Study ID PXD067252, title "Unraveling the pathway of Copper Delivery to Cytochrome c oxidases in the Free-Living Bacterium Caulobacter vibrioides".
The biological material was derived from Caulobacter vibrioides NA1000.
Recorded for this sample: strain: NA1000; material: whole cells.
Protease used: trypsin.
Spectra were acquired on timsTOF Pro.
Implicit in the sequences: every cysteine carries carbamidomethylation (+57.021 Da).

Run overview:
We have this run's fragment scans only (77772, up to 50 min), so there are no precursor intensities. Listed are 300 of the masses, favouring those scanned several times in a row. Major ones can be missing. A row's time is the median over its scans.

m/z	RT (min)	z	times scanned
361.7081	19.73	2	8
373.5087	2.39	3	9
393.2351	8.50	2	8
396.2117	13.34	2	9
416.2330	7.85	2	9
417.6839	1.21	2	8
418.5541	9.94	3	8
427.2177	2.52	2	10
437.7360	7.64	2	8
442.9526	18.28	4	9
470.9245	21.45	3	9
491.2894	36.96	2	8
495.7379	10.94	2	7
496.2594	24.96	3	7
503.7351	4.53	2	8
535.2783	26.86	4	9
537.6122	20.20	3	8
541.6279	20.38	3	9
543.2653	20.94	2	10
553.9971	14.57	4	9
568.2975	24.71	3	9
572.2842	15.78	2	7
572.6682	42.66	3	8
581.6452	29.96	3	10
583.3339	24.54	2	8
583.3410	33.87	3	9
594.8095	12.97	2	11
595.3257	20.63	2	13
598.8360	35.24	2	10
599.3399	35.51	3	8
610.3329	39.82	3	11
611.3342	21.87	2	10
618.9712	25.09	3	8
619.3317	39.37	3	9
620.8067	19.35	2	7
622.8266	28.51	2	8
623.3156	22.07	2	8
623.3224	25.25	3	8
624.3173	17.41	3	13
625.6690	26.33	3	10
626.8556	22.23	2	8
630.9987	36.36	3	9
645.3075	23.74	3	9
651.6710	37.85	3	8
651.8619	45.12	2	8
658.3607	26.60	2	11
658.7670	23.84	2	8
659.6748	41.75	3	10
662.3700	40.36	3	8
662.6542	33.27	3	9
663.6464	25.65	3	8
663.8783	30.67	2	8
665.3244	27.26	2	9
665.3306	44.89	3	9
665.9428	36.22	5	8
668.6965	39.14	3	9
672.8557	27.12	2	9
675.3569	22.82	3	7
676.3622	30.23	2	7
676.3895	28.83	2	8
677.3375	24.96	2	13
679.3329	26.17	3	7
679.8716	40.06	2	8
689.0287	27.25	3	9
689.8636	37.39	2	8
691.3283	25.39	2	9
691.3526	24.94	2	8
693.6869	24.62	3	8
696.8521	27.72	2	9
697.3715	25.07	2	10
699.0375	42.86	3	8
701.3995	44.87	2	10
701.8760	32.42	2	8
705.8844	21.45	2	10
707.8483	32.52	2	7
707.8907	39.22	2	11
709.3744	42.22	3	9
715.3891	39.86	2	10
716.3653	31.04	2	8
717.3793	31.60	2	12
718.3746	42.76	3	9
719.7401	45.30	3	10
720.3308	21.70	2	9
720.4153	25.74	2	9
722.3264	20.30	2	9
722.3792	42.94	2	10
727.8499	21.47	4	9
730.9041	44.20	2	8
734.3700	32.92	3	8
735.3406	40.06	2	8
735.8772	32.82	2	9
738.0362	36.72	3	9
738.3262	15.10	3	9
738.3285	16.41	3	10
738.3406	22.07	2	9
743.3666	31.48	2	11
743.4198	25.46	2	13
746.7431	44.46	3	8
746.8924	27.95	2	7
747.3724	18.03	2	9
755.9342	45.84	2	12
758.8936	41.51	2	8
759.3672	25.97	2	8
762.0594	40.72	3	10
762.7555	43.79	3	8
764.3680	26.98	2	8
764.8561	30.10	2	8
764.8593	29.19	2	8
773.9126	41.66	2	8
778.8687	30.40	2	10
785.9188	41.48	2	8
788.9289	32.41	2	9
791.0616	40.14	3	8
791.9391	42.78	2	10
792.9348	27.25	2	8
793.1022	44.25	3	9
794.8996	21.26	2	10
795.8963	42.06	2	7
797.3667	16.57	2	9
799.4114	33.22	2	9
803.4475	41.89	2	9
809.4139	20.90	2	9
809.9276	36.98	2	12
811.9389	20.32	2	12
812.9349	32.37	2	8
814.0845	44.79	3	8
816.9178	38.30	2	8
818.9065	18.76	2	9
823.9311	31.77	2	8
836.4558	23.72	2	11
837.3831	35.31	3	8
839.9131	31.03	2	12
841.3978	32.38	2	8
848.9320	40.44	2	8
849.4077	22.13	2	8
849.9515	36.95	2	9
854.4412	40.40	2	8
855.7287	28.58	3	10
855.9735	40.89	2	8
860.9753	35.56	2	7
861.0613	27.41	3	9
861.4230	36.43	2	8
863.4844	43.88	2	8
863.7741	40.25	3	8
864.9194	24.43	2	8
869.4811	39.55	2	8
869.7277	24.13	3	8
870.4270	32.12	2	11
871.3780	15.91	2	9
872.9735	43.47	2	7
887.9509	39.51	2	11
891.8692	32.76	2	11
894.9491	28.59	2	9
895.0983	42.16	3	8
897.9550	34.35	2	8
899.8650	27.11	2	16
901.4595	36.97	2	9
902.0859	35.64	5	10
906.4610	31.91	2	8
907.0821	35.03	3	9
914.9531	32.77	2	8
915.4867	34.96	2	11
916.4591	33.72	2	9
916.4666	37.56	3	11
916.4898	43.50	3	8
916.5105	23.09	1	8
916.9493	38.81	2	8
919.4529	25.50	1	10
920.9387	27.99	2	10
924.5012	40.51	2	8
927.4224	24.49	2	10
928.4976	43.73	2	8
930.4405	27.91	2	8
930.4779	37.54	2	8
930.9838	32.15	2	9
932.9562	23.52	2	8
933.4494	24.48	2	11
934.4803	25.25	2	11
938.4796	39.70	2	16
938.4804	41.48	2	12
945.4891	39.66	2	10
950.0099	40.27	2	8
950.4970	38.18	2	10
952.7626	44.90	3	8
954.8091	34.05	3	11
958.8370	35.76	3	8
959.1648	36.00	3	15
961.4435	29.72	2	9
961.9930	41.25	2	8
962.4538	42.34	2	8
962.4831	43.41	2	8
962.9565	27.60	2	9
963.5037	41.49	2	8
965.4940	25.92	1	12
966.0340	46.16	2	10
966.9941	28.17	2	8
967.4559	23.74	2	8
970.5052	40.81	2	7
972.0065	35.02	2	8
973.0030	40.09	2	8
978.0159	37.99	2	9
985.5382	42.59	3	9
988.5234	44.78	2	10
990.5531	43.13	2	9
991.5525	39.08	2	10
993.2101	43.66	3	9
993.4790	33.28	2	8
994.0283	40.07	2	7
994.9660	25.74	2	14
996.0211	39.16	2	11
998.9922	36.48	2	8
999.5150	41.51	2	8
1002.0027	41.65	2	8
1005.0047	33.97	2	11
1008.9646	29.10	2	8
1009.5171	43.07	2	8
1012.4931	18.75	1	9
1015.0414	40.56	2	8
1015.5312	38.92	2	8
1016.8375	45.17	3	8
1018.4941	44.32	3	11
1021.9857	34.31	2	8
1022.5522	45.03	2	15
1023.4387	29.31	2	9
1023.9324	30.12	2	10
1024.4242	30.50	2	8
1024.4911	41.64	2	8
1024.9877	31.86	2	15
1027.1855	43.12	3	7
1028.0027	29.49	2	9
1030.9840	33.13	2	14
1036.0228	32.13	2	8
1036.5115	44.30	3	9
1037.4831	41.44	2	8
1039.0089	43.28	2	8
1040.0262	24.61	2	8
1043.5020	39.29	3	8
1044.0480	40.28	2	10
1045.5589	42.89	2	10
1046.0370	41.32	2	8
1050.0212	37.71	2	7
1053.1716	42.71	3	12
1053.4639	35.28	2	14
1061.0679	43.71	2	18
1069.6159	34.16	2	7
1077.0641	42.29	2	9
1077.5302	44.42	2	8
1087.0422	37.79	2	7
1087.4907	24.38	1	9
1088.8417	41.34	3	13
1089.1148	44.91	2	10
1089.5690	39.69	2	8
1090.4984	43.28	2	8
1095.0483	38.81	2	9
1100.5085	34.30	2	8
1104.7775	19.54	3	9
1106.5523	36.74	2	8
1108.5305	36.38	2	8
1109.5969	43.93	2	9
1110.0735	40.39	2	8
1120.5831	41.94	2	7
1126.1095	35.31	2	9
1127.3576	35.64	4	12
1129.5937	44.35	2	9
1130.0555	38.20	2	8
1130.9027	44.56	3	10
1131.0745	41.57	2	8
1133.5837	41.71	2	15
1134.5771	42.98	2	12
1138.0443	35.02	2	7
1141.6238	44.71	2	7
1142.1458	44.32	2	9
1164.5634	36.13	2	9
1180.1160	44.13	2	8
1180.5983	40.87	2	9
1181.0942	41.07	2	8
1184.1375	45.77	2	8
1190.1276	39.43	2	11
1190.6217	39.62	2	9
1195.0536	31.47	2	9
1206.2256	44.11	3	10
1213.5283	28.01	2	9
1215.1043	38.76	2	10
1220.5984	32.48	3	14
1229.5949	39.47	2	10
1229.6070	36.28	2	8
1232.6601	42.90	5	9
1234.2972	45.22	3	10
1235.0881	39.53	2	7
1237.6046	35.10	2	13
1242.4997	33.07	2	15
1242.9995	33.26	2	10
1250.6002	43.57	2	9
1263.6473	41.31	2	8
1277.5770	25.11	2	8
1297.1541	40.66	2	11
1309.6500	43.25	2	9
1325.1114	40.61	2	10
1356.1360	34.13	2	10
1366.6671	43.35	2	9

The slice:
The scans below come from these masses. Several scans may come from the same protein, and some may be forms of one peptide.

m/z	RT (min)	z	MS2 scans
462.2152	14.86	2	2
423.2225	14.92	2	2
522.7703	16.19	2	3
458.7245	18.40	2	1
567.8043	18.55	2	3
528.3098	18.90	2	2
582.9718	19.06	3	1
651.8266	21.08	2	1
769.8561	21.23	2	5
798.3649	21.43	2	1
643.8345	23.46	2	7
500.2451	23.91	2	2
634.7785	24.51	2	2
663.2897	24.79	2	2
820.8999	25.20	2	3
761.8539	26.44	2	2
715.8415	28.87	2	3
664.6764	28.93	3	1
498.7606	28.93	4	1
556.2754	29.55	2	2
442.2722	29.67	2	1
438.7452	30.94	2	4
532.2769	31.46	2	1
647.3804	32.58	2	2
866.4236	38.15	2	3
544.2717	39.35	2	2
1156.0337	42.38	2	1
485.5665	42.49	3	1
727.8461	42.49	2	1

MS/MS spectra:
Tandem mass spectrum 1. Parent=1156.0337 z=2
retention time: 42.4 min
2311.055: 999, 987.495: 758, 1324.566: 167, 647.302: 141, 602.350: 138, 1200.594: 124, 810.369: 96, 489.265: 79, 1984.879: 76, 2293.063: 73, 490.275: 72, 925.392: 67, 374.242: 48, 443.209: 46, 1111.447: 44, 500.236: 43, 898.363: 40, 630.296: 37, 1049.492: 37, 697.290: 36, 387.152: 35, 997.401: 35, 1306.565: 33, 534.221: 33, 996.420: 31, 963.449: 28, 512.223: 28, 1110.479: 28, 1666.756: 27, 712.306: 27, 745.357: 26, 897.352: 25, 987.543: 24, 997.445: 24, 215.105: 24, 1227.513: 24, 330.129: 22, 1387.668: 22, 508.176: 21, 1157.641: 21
Explained peaks: y(4) (374.242) | y(5) +D (489.265) | y(6) +I (602.350) | y(9) +PCQ (987.495) | y(12) +GGV (1200.594) | b(2) +DV (215.105) | b(4) +LD (443.209) | b(5) +G (500.236) | b(6) +F (647.302) | b(7) +Y (810.369) | b(8) +D (925.392) | b(9) +A (996.420) | b(10) +D (1111.447) | b(13) +GGV (1324.566) | b(13)-H2O (1306.565) | precursor (2311.055)
Best hit: DVLDGFYDADGGVPCQIDGGLK (prob. 0.98)

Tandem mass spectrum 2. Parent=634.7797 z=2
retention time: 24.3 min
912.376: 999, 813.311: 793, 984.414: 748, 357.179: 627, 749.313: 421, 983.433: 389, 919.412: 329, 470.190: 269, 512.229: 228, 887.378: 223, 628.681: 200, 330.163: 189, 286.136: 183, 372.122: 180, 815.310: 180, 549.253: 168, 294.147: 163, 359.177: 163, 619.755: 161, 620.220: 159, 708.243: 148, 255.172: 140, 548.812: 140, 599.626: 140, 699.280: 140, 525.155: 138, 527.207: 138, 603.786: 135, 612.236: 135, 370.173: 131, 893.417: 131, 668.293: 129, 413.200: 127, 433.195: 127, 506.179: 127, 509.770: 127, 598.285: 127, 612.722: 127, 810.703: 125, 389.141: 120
Explained peaks: y(2) +M[Oxidation]K (294.147) | y(4) +SM (512.229) | y(7) +DDA (813.311) | y(8) +V (912.376) | y(9) +A (983.433) | b(3) +GDI (286.136) | b(4) +A (357.179) | y(7)-CH4SO (749.313) | y(9)-CH4SO (919.412) | b(7)-H2O (668.293)
Best hit: GDIAVDDASMM[Oxidation]K (prob. 0.70); GDIAVDDASM[Oxidation]MK (prob. 0.20)
Too few site-determining ions to place the modification firmly.

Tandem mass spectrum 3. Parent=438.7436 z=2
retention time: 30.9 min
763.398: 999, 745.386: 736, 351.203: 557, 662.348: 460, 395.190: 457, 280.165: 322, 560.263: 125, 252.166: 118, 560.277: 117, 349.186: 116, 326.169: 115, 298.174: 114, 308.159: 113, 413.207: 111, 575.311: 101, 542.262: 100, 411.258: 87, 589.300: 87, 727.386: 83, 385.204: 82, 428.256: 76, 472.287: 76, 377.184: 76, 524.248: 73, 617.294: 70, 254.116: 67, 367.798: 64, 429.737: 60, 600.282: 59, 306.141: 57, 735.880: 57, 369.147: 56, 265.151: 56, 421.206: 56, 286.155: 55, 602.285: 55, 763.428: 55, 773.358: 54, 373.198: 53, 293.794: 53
Explained peaks: nothing assigned
Best hit: unidentified

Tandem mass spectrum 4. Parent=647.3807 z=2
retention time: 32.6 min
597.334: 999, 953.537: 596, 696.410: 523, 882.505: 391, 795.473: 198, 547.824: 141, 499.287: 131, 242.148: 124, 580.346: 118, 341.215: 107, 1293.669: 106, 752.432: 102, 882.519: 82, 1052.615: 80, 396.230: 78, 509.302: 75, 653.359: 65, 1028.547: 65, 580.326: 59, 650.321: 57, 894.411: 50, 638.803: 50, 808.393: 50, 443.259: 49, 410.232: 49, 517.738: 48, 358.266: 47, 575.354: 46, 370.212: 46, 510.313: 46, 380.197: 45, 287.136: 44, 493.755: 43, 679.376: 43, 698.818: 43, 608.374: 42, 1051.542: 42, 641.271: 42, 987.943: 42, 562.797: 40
Explained peaks: y(5) (443.259) | y(7) +PG (597.334) | y(8) +V (696.410) | y(9) +V (795.473) | y(10) +S (882.505) | y(11) +A (953.537) | y(12) +V (1052.615) | b(3) +GAI (242.148) | b(4) +V (341.215) | b(6) +AS (499.287) | y(8)-NH3 (679.376) | b(7)-H2O (580.346)
Best hit: GAIVASVVPGGPAAK (prob. 0.99)

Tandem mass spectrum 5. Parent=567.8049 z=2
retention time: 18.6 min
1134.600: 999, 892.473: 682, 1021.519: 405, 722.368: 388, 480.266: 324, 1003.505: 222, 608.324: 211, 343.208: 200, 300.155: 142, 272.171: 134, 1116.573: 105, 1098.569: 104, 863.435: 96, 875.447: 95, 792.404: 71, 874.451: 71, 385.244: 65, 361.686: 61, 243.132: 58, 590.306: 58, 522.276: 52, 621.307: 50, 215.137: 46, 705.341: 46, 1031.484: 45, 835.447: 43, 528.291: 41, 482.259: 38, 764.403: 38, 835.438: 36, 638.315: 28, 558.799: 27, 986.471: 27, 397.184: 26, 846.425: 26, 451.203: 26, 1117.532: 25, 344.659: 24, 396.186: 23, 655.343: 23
Explained peaks: y(2) +PR (272.171) | y(3) +A (343.208) | y(4) +H (480.266) | y(5) +Q (608.324) | y(6) +N (722.368) | y(6) 2+ (361.686) | y(7) +L (835.447) | y(8) +G (892.473) | y(9) +E (1021.519) | b(2) +LE (243.132) | b(3) +G (300.155) | b(6) +LNQ (655.343) | b(7) +H (792.404) | b(8) +A (863.435) | y(6)-NH3 (705.341) | y(8)-NH3 (875.447) | y(9)-H2O (1003.505) | b(6)-NH3 (638.315) | a(2) (215.137) | a(7) (764.403) | a(8) (835.438) | precursor-H2O 2+ (558.799) | precursor (1134.600) | NQHA internal (451.203)
Best hit: LEGLNQHAPR (prob. 0.99)

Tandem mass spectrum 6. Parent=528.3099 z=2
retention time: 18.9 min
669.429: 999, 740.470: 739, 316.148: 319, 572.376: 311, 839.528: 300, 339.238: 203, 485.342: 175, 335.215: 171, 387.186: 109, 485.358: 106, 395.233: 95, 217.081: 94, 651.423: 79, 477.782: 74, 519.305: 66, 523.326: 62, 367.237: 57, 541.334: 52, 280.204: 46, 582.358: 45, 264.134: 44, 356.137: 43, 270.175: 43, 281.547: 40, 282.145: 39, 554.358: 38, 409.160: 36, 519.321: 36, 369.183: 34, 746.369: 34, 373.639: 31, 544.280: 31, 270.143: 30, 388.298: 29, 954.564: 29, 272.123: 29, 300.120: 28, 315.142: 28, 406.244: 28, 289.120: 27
Explained peaks: y(3) +LKK (388.298) | y(4) +P (485.342) | y(5) +S (572.376) | y(6) +P (669.429) | y(6) 2+ (335.215) | y(7) +A (740.470) | y(8) +V (839.528) | y(9) +D (954.564) | y(9) 2+ (477.782) | b(2) +TD (217.081) | b(3) +V (316.148) | b(4) +A (387.186) | y(5)-H2O (554.358) | y(6)-H2O (651.423) | b(4)-H2O (369.183) | precursor-H2O 2+ (519.305) | PSP-H2O internal (264.134) | PSP internal (282.145) | PLK internal (339.238)
Best hit: TDVAPSPLKK (prob. 0.99)

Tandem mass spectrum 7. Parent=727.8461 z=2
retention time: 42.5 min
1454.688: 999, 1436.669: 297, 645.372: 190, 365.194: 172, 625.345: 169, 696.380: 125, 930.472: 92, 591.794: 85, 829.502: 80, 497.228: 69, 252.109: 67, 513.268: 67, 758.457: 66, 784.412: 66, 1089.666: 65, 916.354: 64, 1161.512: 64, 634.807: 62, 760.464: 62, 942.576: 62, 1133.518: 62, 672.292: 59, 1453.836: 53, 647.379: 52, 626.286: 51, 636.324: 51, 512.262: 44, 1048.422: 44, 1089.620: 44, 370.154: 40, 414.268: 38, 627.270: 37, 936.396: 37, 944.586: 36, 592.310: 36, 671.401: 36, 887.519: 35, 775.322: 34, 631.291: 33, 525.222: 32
Explained peaks: y(7) (930.472) | y(10) 2+ +SNH (634.807) | b(4) (525.222) | b(5) +F (672.292) | b(8) +FDN (1048.422) | b(9) +L (1161.512) | y(10)-NH3 2+ (626.286) | b(3)-H2O (370.154) | a(4) (497.228) | a(9) (1133.518) | precursor (1454.688)
Best hit: WSNHFFDNLFK (prob. 0.90)
Likely also present: GGHLFLALPPLYR, 2+, precursor 727.42. Ions: b(3) (252.109) | b(4) (365.194) | b(5) (512.262) | b(6) (625.345) | y(5) (645.372) | b(7) (696.380) | y(6) (758.457) | y(8) (942.576)

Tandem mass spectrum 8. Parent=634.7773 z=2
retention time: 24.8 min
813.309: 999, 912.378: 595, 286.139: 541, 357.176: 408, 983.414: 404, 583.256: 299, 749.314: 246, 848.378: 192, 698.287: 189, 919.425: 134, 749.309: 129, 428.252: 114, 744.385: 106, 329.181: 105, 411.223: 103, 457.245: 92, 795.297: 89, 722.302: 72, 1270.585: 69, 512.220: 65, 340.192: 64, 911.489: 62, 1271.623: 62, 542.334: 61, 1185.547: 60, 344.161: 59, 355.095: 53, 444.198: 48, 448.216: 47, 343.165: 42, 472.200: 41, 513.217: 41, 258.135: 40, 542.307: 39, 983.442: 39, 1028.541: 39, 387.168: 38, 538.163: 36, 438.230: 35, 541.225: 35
Explained peaks: y(4) (512.220) | y(5) +A (583.256) | y(6) +D (698.287) | y(7) +D (813.309) | y(8) +V (912.378) | y(9) +A (983.414) | b(3) +GDI (286.139) | b(4) +A (357.176) | y(7)-CH4SO (749.314) | y(7)-H2O (795.297) | y(8)-CH4SO (848.378) | b(5)-H2O (438.230) | a(4) (329.181)
Best hit: GDIAVDDASM[Oxidation]MK (prob. 0.55); GDIAVDDASMM[Oxidation]K (prob. 0.45)
Too few site-determining ions to place the modification firmly.

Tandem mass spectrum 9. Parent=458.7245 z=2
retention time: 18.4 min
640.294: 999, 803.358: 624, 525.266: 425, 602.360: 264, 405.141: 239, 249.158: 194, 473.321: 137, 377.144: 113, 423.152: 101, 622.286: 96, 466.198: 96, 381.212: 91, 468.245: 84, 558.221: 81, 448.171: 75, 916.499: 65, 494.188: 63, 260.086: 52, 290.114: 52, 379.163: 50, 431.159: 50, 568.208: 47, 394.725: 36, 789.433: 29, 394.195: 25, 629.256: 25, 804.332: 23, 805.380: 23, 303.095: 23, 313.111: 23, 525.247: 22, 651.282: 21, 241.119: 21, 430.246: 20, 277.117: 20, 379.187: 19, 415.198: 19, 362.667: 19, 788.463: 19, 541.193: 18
Explained peaks: y(3) +YAK (381.212) | y(4) +S (468.245) | y(5) +G (525.266) | y(6) +D (640.294) | y(7) +Y (803.358) | y(6)-H2O (622.286) | a(2) (249.158) | DGS internal (260.086) | GSYA internal (379.163) | YDGS internal (423.152)
Best hit: LYDGSYAK (prob. 0.99)

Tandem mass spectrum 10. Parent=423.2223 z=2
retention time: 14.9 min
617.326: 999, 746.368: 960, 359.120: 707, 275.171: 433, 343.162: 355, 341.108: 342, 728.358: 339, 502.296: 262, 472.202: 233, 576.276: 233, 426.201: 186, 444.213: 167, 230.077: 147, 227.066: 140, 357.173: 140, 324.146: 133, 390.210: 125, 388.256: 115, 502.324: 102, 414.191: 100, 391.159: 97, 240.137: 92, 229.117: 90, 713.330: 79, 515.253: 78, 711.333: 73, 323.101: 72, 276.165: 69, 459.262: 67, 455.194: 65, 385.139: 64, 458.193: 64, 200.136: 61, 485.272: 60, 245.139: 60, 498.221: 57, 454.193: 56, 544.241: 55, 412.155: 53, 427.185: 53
Explained peaks: y(3) +AGK (275.171) | y(4) +I (388.256) | y(5) +N (502.296) | y(6) +D (617.326) | y(7) +E (746.368) | b(2) +VE (229.117) | b(4) +DN (458.193) | y(5)-NH3 (485.272) | y(7)-H2O (728.358) | DN internal (230.077) | EDN-H2O internal (341.108) | DNI internal (343.162) | EDN internal (359.120) | EDNI internal (472.202)
Best hit: VEDNIAGK (prob. 0.99)

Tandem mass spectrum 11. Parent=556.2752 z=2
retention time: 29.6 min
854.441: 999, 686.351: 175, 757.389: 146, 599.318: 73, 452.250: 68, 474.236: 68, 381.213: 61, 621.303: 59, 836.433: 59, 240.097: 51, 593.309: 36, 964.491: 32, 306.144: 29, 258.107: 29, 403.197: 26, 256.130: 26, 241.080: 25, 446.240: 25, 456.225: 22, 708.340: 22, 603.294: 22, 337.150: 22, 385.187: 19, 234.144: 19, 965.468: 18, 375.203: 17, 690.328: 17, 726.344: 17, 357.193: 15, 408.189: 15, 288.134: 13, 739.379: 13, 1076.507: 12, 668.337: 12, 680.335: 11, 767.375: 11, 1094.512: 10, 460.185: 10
Explained peaks: y(2) +SK (234.144) | y(3) +F (381.213) | y(4) +A (452.250) | y(5) +F (599.318) | y(6) +S (686.351) | y(7) +A (757.389) | y(8) +P (854.441) | b(2) +EQ (258.107) | y(6)-H2O (668.337) | y(7)-H2O (739.379) | y(8)-H2O (836.433) | y(9)-H2O (964.491) | y(9)-NH3 (965.468) | b(2)-H2O (240.097) | b(2)-NH3 (241.080) | b(3)-H2O (337.150) | b(4)-H2O (408.189) | PAS internal (256.130) | ASF-H2O internal (288.134) | ASF internal (306.144) | PASF internal (403.197) | PASFA internal (474.236) | PASFAF internal (621.303)
Best hit: EQPASFAFSK (prob. 0.99)

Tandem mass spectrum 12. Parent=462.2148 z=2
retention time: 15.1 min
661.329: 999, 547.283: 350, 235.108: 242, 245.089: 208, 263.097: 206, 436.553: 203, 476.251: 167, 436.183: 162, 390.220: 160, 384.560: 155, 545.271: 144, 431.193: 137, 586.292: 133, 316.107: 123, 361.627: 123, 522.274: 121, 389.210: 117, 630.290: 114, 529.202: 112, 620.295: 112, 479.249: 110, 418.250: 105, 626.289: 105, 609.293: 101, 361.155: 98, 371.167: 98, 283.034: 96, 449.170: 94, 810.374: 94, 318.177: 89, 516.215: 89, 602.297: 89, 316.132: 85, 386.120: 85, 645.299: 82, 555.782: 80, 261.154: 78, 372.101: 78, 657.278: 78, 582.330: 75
Explained peaks: y(3) +GGK (261.154) | y(4) +G (318.177) | y(5) +A (389.210) | y(6) +S (476.251) | y(7) +A (547.283) | y(8) +N (661.329) | b(2)-H2O (245.089) | a(2) (235.108)
Best hit: DFNASAGGGK (prob. 0.99)

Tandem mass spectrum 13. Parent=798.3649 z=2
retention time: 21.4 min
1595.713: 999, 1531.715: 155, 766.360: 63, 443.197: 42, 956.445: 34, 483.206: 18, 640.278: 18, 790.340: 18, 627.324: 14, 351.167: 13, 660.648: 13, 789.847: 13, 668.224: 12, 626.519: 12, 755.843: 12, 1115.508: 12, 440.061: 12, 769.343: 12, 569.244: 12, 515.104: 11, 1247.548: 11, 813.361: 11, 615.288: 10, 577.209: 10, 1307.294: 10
Explained peaks: y(3) +M[Oxidation]KG (351.167) | y(5) +SM (569.244) | y(6) +A (640.278) | b(4) (443.197) | b(6) +IA (627.324) | b(9) +VDD (956.445) | precursor-CH4SO 2+ (766.360) | precursor-NH3 2+ (789.847) | precursor (1595.713)
Best hit: NRGDIAVDDASMM[Oxidation]KG (prob. 0.75); NRGDIAVDDASM[Oxidation]MKG (prob. 0.15)
Too few site-determining ions to place the modification firmly.

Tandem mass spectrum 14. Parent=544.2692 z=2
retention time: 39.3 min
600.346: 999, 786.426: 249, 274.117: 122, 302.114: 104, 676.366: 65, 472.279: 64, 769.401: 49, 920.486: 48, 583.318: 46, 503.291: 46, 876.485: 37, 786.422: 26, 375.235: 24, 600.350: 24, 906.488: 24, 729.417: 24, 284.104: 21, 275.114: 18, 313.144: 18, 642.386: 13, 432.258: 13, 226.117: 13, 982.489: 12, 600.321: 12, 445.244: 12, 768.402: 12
Explained peaks: y(3) +SLR (375.235) | y(4) +Q (503.291) | y(5) +P (600.346) | y(6) +W (786.426) | b(2) +DW (302.114) | y(5)-NH3 (583.318) | y(6)-NH3 (769.401) | b(2)-H2O (284.104) | a(2) (274.117) | PQ internal (226.117)
Best hit: DWWPQSLR (prob. 0.99)

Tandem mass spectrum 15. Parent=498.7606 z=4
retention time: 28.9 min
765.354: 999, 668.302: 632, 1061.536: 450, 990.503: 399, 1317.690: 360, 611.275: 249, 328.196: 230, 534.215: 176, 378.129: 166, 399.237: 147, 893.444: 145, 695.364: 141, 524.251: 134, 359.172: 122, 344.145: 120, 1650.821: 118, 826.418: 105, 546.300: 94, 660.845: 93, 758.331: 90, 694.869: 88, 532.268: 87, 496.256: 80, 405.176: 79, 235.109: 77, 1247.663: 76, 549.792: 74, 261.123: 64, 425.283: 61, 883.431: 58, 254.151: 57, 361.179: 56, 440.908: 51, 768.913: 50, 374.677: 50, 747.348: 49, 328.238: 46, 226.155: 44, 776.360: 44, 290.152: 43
Explained peaks: y(3) +EGR (361.179) | y(4) +Y (524.251) | y(5) +S (611.275) | y(6) +G (668.302) | y(7) +P (765.354) | y(8) +K (893.444) | y(9) +P (990.503) | y(10) +A (1061.536) | y(13) +AGK (1317.690) | y(14) 2+ +A (694.869) | y(16) +DF (1650.821) | y(17) 2+ +D (883.431) | y(7)-H2O (747.348) | PK internal (226.155) | FAA internal (290.152) | AAGK internal (328.196) | LDD internal (344.145) | DDF internal (378.129) | DFAA internal (405.176)
Best hit: ILDDFAAGKAPKPGSYEGR (prob. 0.99)

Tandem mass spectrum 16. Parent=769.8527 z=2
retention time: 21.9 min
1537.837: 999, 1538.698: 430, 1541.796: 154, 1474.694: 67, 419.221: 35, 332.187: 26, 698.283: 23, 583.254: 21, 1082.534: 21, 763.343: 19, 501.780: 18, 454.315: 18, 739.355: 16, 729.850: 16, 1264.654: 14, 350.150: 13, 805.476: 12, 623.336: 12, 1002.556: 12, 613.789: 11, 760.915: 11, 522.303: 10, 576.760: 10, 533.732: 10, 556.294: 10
Explained peaks: y(5) (583.254) | y(6) +D (698.283) | b(5) (556.294) | precursor (1538.698)
Best hit: NRGDIAVDDASM[Oxidation]MK (prob. 0.30); NRGDIAVDDASMM[Oxidation]K (prob. 0.25)
Too few site-determining ions to place the modification firmly.

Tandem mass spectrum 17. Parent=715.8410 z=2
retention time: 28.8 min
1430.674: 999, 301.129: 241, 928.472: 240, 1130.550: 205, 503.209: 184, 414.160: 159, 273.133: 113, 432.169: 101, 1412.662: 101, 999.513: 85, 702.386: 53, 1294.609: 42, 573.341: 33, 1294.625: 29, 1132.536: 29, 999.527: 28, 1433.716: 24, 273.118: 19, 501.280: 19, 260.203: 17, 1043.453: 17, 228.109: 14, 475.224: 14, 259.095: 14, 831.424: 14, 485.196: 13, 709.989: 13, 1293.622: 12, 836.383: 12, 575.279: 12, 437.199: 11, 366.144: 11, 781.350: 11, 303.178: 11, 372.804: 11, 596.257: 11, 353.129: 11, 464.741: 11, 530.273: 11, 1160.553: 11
Explained peaks: y(5) (573.341) | y(6) +E (702.386) | y(7) +E (831.424) | y(8) +P (928.472) | y(8) 2+ (464.741) | y(9) +A (999.513) | y(10) +M (1130.550) | y(11) +Y (1293.622) | b(2) +HY (301.129) | b(3) +M (432.169) | b(4) +A (503.209) | y(2)-NH3 (273.118) | b(3)-H2O (414.160) | b(4)-H2O (485.196) | a(2) (273.133) | precursor (1430.674) | EE internal (259.095)
Best hit: HYMAPEEALVDR (prob. 0.99)

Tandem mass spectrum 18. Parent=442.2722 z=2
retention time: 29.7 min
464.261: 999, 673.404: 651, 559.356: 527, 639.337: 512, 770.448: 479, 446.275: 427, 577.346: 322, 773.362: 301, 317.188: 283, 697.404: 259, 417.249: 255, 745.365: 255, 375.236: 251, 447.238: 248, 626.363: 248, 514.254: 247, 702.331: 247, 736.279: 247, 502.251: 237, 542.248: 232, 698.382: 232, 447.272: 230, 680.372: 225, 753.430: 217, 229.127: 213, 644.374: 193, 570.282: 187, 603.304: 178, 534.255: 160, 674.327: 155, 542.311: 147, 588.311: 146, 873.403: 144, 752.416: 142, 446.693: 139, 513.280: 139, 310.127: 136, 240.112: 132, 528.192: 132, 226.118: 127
Explained peaks: y(3) +VTR (375.236) | y(4) +A (446.275) | y(5) +I (559.356) | y(6) +N (673.404) | y(7) +P (770.448) | y(7)-NH3 (753.430)
Best hit: LPNIAVTR (prob. 0.99)

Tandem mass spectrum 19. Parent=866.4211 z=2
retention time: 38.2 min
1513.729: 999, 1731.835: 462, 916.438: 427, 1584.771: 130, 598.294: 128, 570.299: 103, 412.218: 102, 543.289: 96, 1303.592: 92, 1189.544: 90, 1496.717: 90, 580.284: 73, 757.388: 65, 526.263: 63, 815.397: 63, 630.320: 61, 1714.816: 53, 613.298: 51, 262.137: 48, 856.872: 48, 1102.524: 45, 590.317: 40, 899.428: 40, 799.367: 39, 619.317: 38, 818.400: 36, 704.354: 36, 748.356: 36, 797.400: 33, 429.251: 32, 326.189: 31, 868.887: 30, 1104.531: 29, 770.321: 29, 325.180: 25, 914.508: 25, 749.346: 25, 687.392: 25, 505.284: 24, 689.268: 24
Explained peaks: y(2) +DK (262.137) | y(5) +TNL (590.317) | y(6) +N (704.354) | y(8) +PD (916.438) | y(9) +W (1102.524) | y(10) +S (1189.544) | y(11) +N (1303.592) | y(13) +PL (1513.729) | y(14) +A (1584.771) | b(4) (429.251) | b(5) +N (543.289) | b(6) +S (630.320) | y(8)-NH3 (899.428) | y(13)-NH3 (1496.717) | y(13)-H2O 2+ (748.356) | b(5)-NH3 (526.263) | b(6)-NH3 (613.298) | b(7)-NH3 (799.367) | precursor (1731.835) | PLNS internal (412.218) | PLNSW internal (598.294)
Best hit: FAPLNSWPDNTNLDK (prob. 0.99)

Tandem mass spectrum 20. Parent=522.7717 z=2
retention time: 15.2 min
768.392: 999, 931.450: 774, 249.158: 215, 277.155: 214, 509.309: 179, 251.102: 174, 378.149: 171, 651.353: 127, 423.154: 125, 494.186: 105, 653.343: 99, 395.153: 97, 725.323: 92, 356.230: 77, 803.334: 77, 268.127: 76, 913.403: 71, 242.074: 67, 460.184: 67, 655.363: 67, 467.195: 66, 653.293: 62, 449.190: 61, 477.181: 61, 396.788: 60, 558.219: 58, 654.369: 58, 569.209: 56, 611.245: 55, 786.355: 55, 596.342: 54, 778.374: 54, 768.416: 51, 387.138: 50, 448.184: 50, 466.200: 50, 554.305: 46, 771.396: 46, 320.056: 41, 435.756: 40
Relative to scan 9, this peptide measures about 128.09 Da heavier. Moved by the same mass: scan 9's y(3) to 509.309 (y(4) here), y(4) to 596.342 (y(5) here), y(6) to 768.392 (y(7) here), y(7) to 931.450 (y(8) here).
Explained peaks: y(4) (509.309) | y(5) +S (596.342) | y(7) +DG (768.392) | y(8) +Y (931.450) | b(2) +LY (277.155) | a(2) (249.158) | SY internal (251.102) | YDGS internal (423.154)
Best hit: LYDGSYAKK (prob. 0.99)

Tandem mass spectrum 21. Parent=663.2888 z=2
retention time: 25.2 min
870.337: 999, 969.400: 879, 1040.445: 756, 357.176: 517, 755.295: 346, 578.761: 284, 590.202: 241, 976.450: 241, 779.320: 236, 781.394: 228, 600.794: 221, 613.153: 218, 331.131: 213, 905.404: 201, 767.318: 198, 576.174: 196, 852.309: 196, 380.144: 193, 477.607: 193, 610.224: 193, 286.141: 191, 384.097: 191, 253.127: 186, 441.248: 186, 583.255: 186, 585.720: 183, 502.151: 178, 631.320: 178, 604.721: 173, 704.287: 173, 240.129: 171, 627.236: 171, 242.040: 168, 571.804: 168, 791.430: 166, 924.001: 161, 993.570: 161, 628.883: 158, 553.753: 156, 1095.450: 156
Explained peaks: y(7) (755.295) | y(8) +D (870.337) | y(9) +V (969.400) | y(10) +A (1040.445) | b(3) +GDI (286.141) | b(4) +A (357.176) | y(8)-H2O (852.309) | y(9)-CH4SO (905.404)
Best hit: GDIAVDDASM[Oxidation]MKG (prob. 0.50); GDIAVDDASMM[Oxidation]KG (prob. 0.40)
Too few site-determining ions to place the modification firmly.

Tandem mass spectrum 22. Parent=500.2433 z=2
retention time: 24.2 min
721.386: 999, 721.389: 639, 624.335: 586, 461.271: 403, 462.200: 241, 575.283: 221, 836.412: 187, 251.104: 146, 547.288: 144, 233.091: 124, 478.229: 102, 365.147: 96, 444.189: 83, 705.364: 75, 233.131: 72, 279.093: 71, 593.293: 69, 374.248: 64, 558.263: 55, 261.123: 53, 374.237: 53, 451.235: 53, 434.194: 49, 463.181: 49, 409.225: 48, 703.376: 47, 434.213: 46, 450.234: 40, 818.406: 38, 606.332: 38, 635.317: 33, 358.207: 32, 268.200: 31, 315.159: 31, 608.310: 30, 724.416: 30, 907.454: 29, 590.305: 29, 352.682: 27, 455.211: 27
Explained peaks: y(3) +NLK (374.237) | y(4) +S (461.271) | y(5) +Y (624.335) | y(6) +P (721.389) | y(7) +D (836.412) | b(2) +YD (279.093) | y(5)-H2O (606.332) | y(6)-H2O (703.376) | y(6)-NH3 2+ (352.682) | y(7)-H2O (818.406) | a(2) (251.104) | PY internal (261.123) | YSN internal (365.147) | PYSN internal (462.200) | DPYS internal (463.181) | YSNL internal (478.229) | PYSNL internal (575.283)
Best hit: YDPYSNLK (prob. 0.99)

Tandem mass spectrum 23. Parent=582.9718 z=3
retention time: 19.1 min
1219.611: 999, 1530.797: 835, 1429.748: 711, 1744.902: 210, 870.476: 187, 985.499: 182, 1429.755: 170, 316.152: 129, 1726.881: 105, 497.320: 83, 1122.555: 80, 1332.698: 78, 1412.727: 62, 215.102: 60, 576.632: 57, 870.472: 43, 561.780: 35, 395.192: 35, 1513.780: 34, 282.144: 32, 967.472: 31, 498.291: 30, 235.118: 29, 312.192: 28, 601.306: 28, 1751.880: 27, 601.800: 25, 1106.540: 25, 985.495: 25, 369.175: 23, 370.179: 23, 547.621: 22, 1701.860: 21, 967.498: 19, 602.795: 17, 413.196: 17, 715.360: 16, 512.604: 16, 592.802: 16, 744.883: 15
Explained peaks: nothing assigned
Best hit: unassigned

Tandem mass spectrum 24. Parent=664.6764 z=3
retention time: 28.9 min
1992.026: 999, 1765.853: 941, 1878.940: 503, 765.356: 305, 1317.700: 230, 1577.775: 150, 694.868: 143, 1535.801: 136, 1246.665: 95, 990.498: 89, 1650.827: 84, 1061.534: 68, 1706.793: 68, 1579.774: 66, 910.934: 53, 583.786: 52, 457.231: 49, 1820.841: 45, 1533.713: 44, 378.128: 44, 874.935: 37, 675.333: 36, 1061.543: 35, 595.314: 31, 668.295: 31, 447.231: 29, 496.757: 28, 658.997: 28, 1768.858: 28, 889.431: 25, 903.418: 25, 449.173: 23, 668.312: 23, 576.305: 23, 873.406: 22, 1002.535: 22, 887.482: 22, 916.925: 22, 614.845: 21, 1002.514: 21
The same neutral mass as scan 15, at another charge and at about the same time. Shared peaks include scan 15's y(6), y(7), y(9), y(10), y(13), y(14) 2+ and y(16).
Explained peaks: y(6) (668.295) | y(7) +P (765.356) | y(8) 2+ +K (447.231) | y(9) +P (990.498) | y(10) +A (1061.534) | y(11) 2+ +K (595.314) | y(12) +G (1246.665) | y(13) +A (1317.700) | y(14) 2+ +A (694.868) | y(15) +F (1535.801) | y(16) +D (1650.827) | y(17) +D (1765.853) | y(18) +L (1878.940) | b(4) (457.231) | b(6) +FA (675.333) | b(10) (1002.535) | precursor-NH3 3+ (658.997) | precursor (1992.026) | DDF internal (378.128)
Best hit: ILDDFAAGKAPKPGSYEGR (prob. 0.99)

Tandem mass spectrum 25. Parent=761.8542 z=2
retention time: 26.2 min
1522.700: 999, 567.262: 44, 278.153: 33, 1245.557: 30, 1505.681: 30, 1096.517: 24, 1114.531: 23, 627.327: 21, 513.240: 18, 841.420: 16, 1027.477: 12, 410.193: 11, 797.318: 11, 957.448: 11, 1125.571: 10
Explained peaks: y(2) +MK (278.153) | y(5) +ASM (567.262) | y(7) +DD (797.318) | b(6) (627.327) | b(8) +VD (841.420) | b(10) +DA (1027.477) | b(11) +S (1114.531) | b(12) +M (1245.557) | b(11)-H2O (1096.517) | precursor (1522.700)
Best hit: NRGDIAVDDASMMK (prob. 0.99)

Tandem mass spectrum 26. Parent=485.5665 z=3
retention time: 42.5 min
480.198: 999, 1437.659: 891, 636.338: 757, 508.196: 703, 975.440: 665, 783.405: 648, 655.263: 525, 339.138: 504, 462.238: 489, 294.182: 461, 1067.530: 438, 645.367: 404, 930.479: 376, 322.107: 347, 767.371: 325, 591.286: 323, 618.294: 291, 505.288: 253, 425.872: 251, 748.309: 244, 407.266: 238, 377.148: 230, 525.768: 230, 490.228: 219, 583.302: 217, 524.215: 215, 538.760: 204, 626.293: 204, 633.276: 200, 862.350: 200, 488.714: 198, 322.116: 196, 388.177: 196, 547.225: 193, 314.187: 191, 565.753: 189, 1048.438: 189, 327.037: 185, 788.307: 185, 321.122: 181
Explained peaks: y(2) +FK (294.182) | y(3) +L (407.266) | y(5) +DN (636.338) | y(6) +F (783.405) | y(7) +F (930.479) | y(8) +H (1067.530) | y(9) 2+ +N (591.286) | b(8) (1048.438) | y(10)-NH3 2+ (626.293) | b(4)-NH3 (508.196) | b(5)-NH3 (655.263) | FDN internal (377.148) | FDNL internal (490.228) | FFDN internal (524.215)
Best hit: WSNHFFDNLFK (prob. 0.99)

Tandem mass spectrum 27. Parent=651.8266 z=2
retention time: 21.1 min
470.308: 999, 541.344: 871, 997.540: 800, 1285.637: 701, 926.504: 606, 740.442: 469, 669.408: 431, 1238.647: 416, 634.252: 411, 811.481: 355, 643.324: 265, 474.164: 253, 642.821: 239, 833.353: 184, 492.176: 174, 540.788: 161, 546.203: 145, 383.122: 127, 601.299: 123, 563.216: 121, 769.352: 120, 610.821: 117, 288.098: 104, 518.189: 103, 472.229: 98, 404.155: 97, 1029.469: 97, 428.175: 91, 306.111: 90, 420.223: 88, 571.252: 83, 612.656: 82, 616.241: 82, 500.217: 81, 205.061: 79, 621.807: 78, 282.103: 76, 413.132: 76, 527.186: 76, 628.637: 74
Explained peaks: y(4) (470.308) | y(5) +A (541.344) | y(6) +Q (669.408) | y(7) +A (740.442) | y(8) +A (811.481) | y(9) +D (926.504) | y(10) +A (997.540) | b(2) +M[Oxidation]G (205.061) | b(3) +T (306.111) | b(5) +AD (492.176) | b(6) +A (563.216) | b(7) +A (634.252) | b(9) +QA (833.353) | b(11) +PV (1029.469) | y(11)-H2O 2+ (540.788) | b(3)-H2O (288.098) | b(5)-CH4SO (428.175) | b(5)-H2O (474.164) | b(7)-H2O (616.241) | b(9)-CH4SO (769.352) | precursor-H2O 2+ (642.821) | precursor-NH3 2+ (643.324)
Best hit: M[Oxidation]GTADAAQAPVVR (prob. 0.99)

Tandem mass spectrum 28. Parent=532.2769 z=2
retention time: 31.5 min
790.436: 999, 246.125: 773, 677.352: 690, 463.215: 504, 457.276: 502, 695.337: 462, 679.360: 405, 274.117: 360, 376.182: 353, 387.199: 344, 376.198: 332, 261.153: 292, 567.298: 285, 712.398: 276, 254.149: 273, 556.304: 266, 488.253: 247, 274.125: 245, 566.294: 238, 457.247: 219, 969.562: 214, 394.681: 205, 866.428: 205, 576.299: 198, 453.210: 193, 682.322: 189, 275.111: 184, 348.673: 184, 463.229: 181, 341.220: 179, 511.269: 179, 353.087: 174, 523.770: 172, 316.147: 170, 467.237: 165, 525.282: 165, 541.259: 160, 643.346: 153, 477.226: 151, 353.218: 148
Explained peaks: y(3) +GGK (261.153) | y(4) +N[Deamidated] (376.182) | y(5) +S (463.215) | y(6) +L (576.299) | y(7) +T (677.352) | y(8) +I (790.436) | b(2) +CL (274.125) | b(3) +I (387.199) | b(4) +T (488.253) | a(2) (246.125) | precursor-NH3 2+ (523.770)
Best hit: CLITLSN[Deamidated]GGK (prob. 0.98)

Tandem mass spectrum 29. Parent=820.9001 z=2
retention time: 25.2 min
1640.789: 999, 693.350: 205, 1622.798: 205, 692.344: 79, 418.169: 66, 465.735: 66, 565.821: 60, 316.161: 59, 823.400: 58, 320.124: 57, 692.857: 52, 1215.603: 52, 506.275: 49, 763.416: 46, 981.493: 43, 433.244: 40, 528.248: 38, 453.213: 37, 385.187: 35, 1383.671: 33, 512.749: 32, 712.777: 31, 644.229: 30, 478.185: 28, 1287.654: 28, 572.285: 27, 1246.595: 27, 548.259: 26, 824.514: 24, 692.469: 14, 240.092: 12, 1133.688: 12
Against scan 11, the neutral mass is about 529.25 Da heavier. Shifted by that mass: scan 11's y(4) to 981.493 (y(9) here), y(6) to 1215.603 (y(11) here), y(8) to 1383.671 (y(13) here).
Explained peaks: y(4) (433.244) | y(5) +D (548.259) | y(9) (981.493) | y(11) +SF (1215.603) | y(13) +PA (1383.671) | y(13) 2+ (692.344) | b(2)-H2O (240.092) | precursor (1640.789)
Best hit: EQPASFAFSKDSQAK (prob. 0.90)

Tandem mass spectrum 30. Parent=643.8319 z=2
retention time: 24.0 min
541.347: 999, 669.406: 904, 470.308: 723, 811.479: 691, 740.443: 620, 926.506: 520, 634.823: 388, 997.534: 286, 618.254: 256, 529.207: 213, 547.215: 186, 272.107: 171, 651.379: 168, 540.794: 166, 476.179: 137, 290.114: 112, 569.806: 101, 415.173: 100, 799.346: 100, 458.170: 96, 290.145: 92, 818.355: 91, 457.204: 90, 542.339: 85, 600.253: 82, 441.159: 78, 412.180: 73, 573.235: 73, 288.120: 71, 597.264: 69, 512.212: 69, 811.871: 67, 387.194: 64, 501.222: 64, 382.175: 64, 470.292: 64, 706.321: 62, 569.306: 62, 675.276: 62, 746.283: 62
Against scan 27, this peptide measures about 15.99 Da lighter. Recurring here: scan 27's y(4), y(5), y(6), y(7), y(8), y(9) and y(10). Shifted by that mass: that scan's b(3) to 290.114, b(5) to 476.179, b(6) to 547.215, b(7) to 618.254.
Explained peaks: y(4) (470.308) | y(5) +A (541.347) | y(6) +Q (669.406) | y(7) +A (740.443) | y(8) +A (811.479) | y(9) +D (926.506) | y(10) +A (997.534) | b(3) +MGT (290.114) | b(5) +AD (476.179) | b(6) +A (547.215) | b(7) +A (618.254) | y(11)-H2O 2+ (540.794) | y(12)-H2O 2+ (569.306) | y(12)-NH3 2+ (569.806) | b(3)-H2O (272.107) | b(5)-H2O (458.170) | b(6)-H2O (529.207) | b(7)-H2O (600.253) | b(9)-H2O (799.346) | precursor-H2O 2+ (634.823) | TAD internal (288.120)
Best hit: MGTADAAQAPVVR (prob. 0.99)

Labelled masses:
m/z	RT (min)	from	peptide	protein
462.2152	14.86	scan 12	DFNASAGGGK	katG
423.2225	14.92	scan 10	VEDNIAGK	katG
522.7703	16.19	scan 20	LYDGSYAKK	nuoE
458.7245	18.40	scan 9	LYDGSYAK	nuoE
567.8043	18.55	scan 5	LEGLNQHAPR	katG
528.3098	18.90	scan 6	TDVAPSPLKK	O-antigen membrane transport protein (A0A0H3C6T7)
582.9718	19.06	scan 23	not assigned	-
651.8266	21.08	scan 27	M[Oxidation]GTADAAQAPVVR	DegP/HtrA-family serine protease (A0A0H3CA51)
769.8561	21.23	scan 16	NRGDIAVDDASM[Oxidation]MK (only a guess)	nuoK, if the peptide is right
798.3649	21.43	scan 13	NRGDIAVDDASMM[Oxidation]KG (site uncertain)	nuoK
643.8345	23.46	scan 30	MGTADAAQAPVVR	DegP/HtrA-family serine protease (A0A0H3CA51)
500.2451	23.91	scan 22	YDPYSNLK	Serine protease, peptidase family S9A (A0A0H3CD87)
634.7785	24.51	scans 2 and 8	GDIAVDDASMM[Oxidation]K (site uncertain)	nuoK
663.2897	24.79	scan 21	GDIAVDDASM[Oxidation]MKG (site uncertain)	nuoK
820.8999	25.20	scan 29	EQPASFAFSKDSQAK	nuoE
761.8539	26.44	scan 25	NRGDIAVDDASMMK	nuoK
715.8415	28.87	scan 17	HYMAPEEALVDR	katG
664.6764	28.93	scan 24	ILDDFAAGKAPKPGSYEGR	nuoE
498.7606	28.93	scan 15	ILDDFAAGKAPKPGSYEGR	nuoE
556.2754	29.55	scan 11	EQPASFAFSK	nuoE
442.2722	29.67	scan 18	LPNIAVTR	Acetyl-CoA acetyltransferase (A0A0H3C9J3)
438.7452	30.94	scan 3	not assigned	-
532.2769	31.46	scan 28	CLITLSN[Deamidated]GGK	Serine protease, peptidase family S9A (A0A0H3CD87)
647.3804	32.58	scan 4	GAIVASVVPGGPAAK	DegP/HtrA-family serine protease (A0A0H3CA51)
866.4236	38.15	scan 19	FAPLNSWPDNTNLDK	katG
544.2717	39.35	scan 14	DWWPQSLR	katG
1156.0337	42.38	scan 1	DVLDGFYDADGGVPCQIDGGLK	Acetyl-CoA acetyltransferase (A0A0H3C9J3)
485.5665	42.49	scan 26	WSNHFFDNLFK	katG
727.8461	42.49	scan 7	WSNHFFDNLFK	katG

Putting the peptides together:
- Scans 1 and 18: 2 peptides of Acetyl-CoA acetyltransferase (CCNA_01499, A0A0H3C9J3). These scans cover residues 76-83 and 319-340 of its 400 residues.
- Scans 2, 8, 13, 21 and 25: 4 peptides of NADH-quinone oxidoreductase subunit K (nuoK, B8GWU1). These scans cover residues 87-101 of its 101 residues. Scan 16 may belong here too.
- Scans 4, 27 and 30: 2 peptides of DegP/HtrA-family serine protease (CCNA_02846, A0A0H3CA51). These scans cover residues 30-42 and 333-347 of its 530 residues.
- Scans 5, 7, 10, 12, 14, 17, 19 and 26: 7 peptides of Catalase-peroxidase (katG, O31066). These scans cover residues 5-12, 25-42, 117-131, 316-326, 513-522 and 589-600 of its 727 residues.
- Scans 9, 11, 15, 20, 24 and 29: 5 peptides of NADH-quinone oxidoreductase chain E (nuoE, A0A0H3C808). These scans cover residues 9-23, 165-183 and 200-208 of its 228 residues.
- Scans 22 and 28: 2 peptides of Serine protease, peptidase family S9A (CCNA_03802, A0A0H3CD87). These scans cover residues 170-179 and 637-644 of its 718 residues.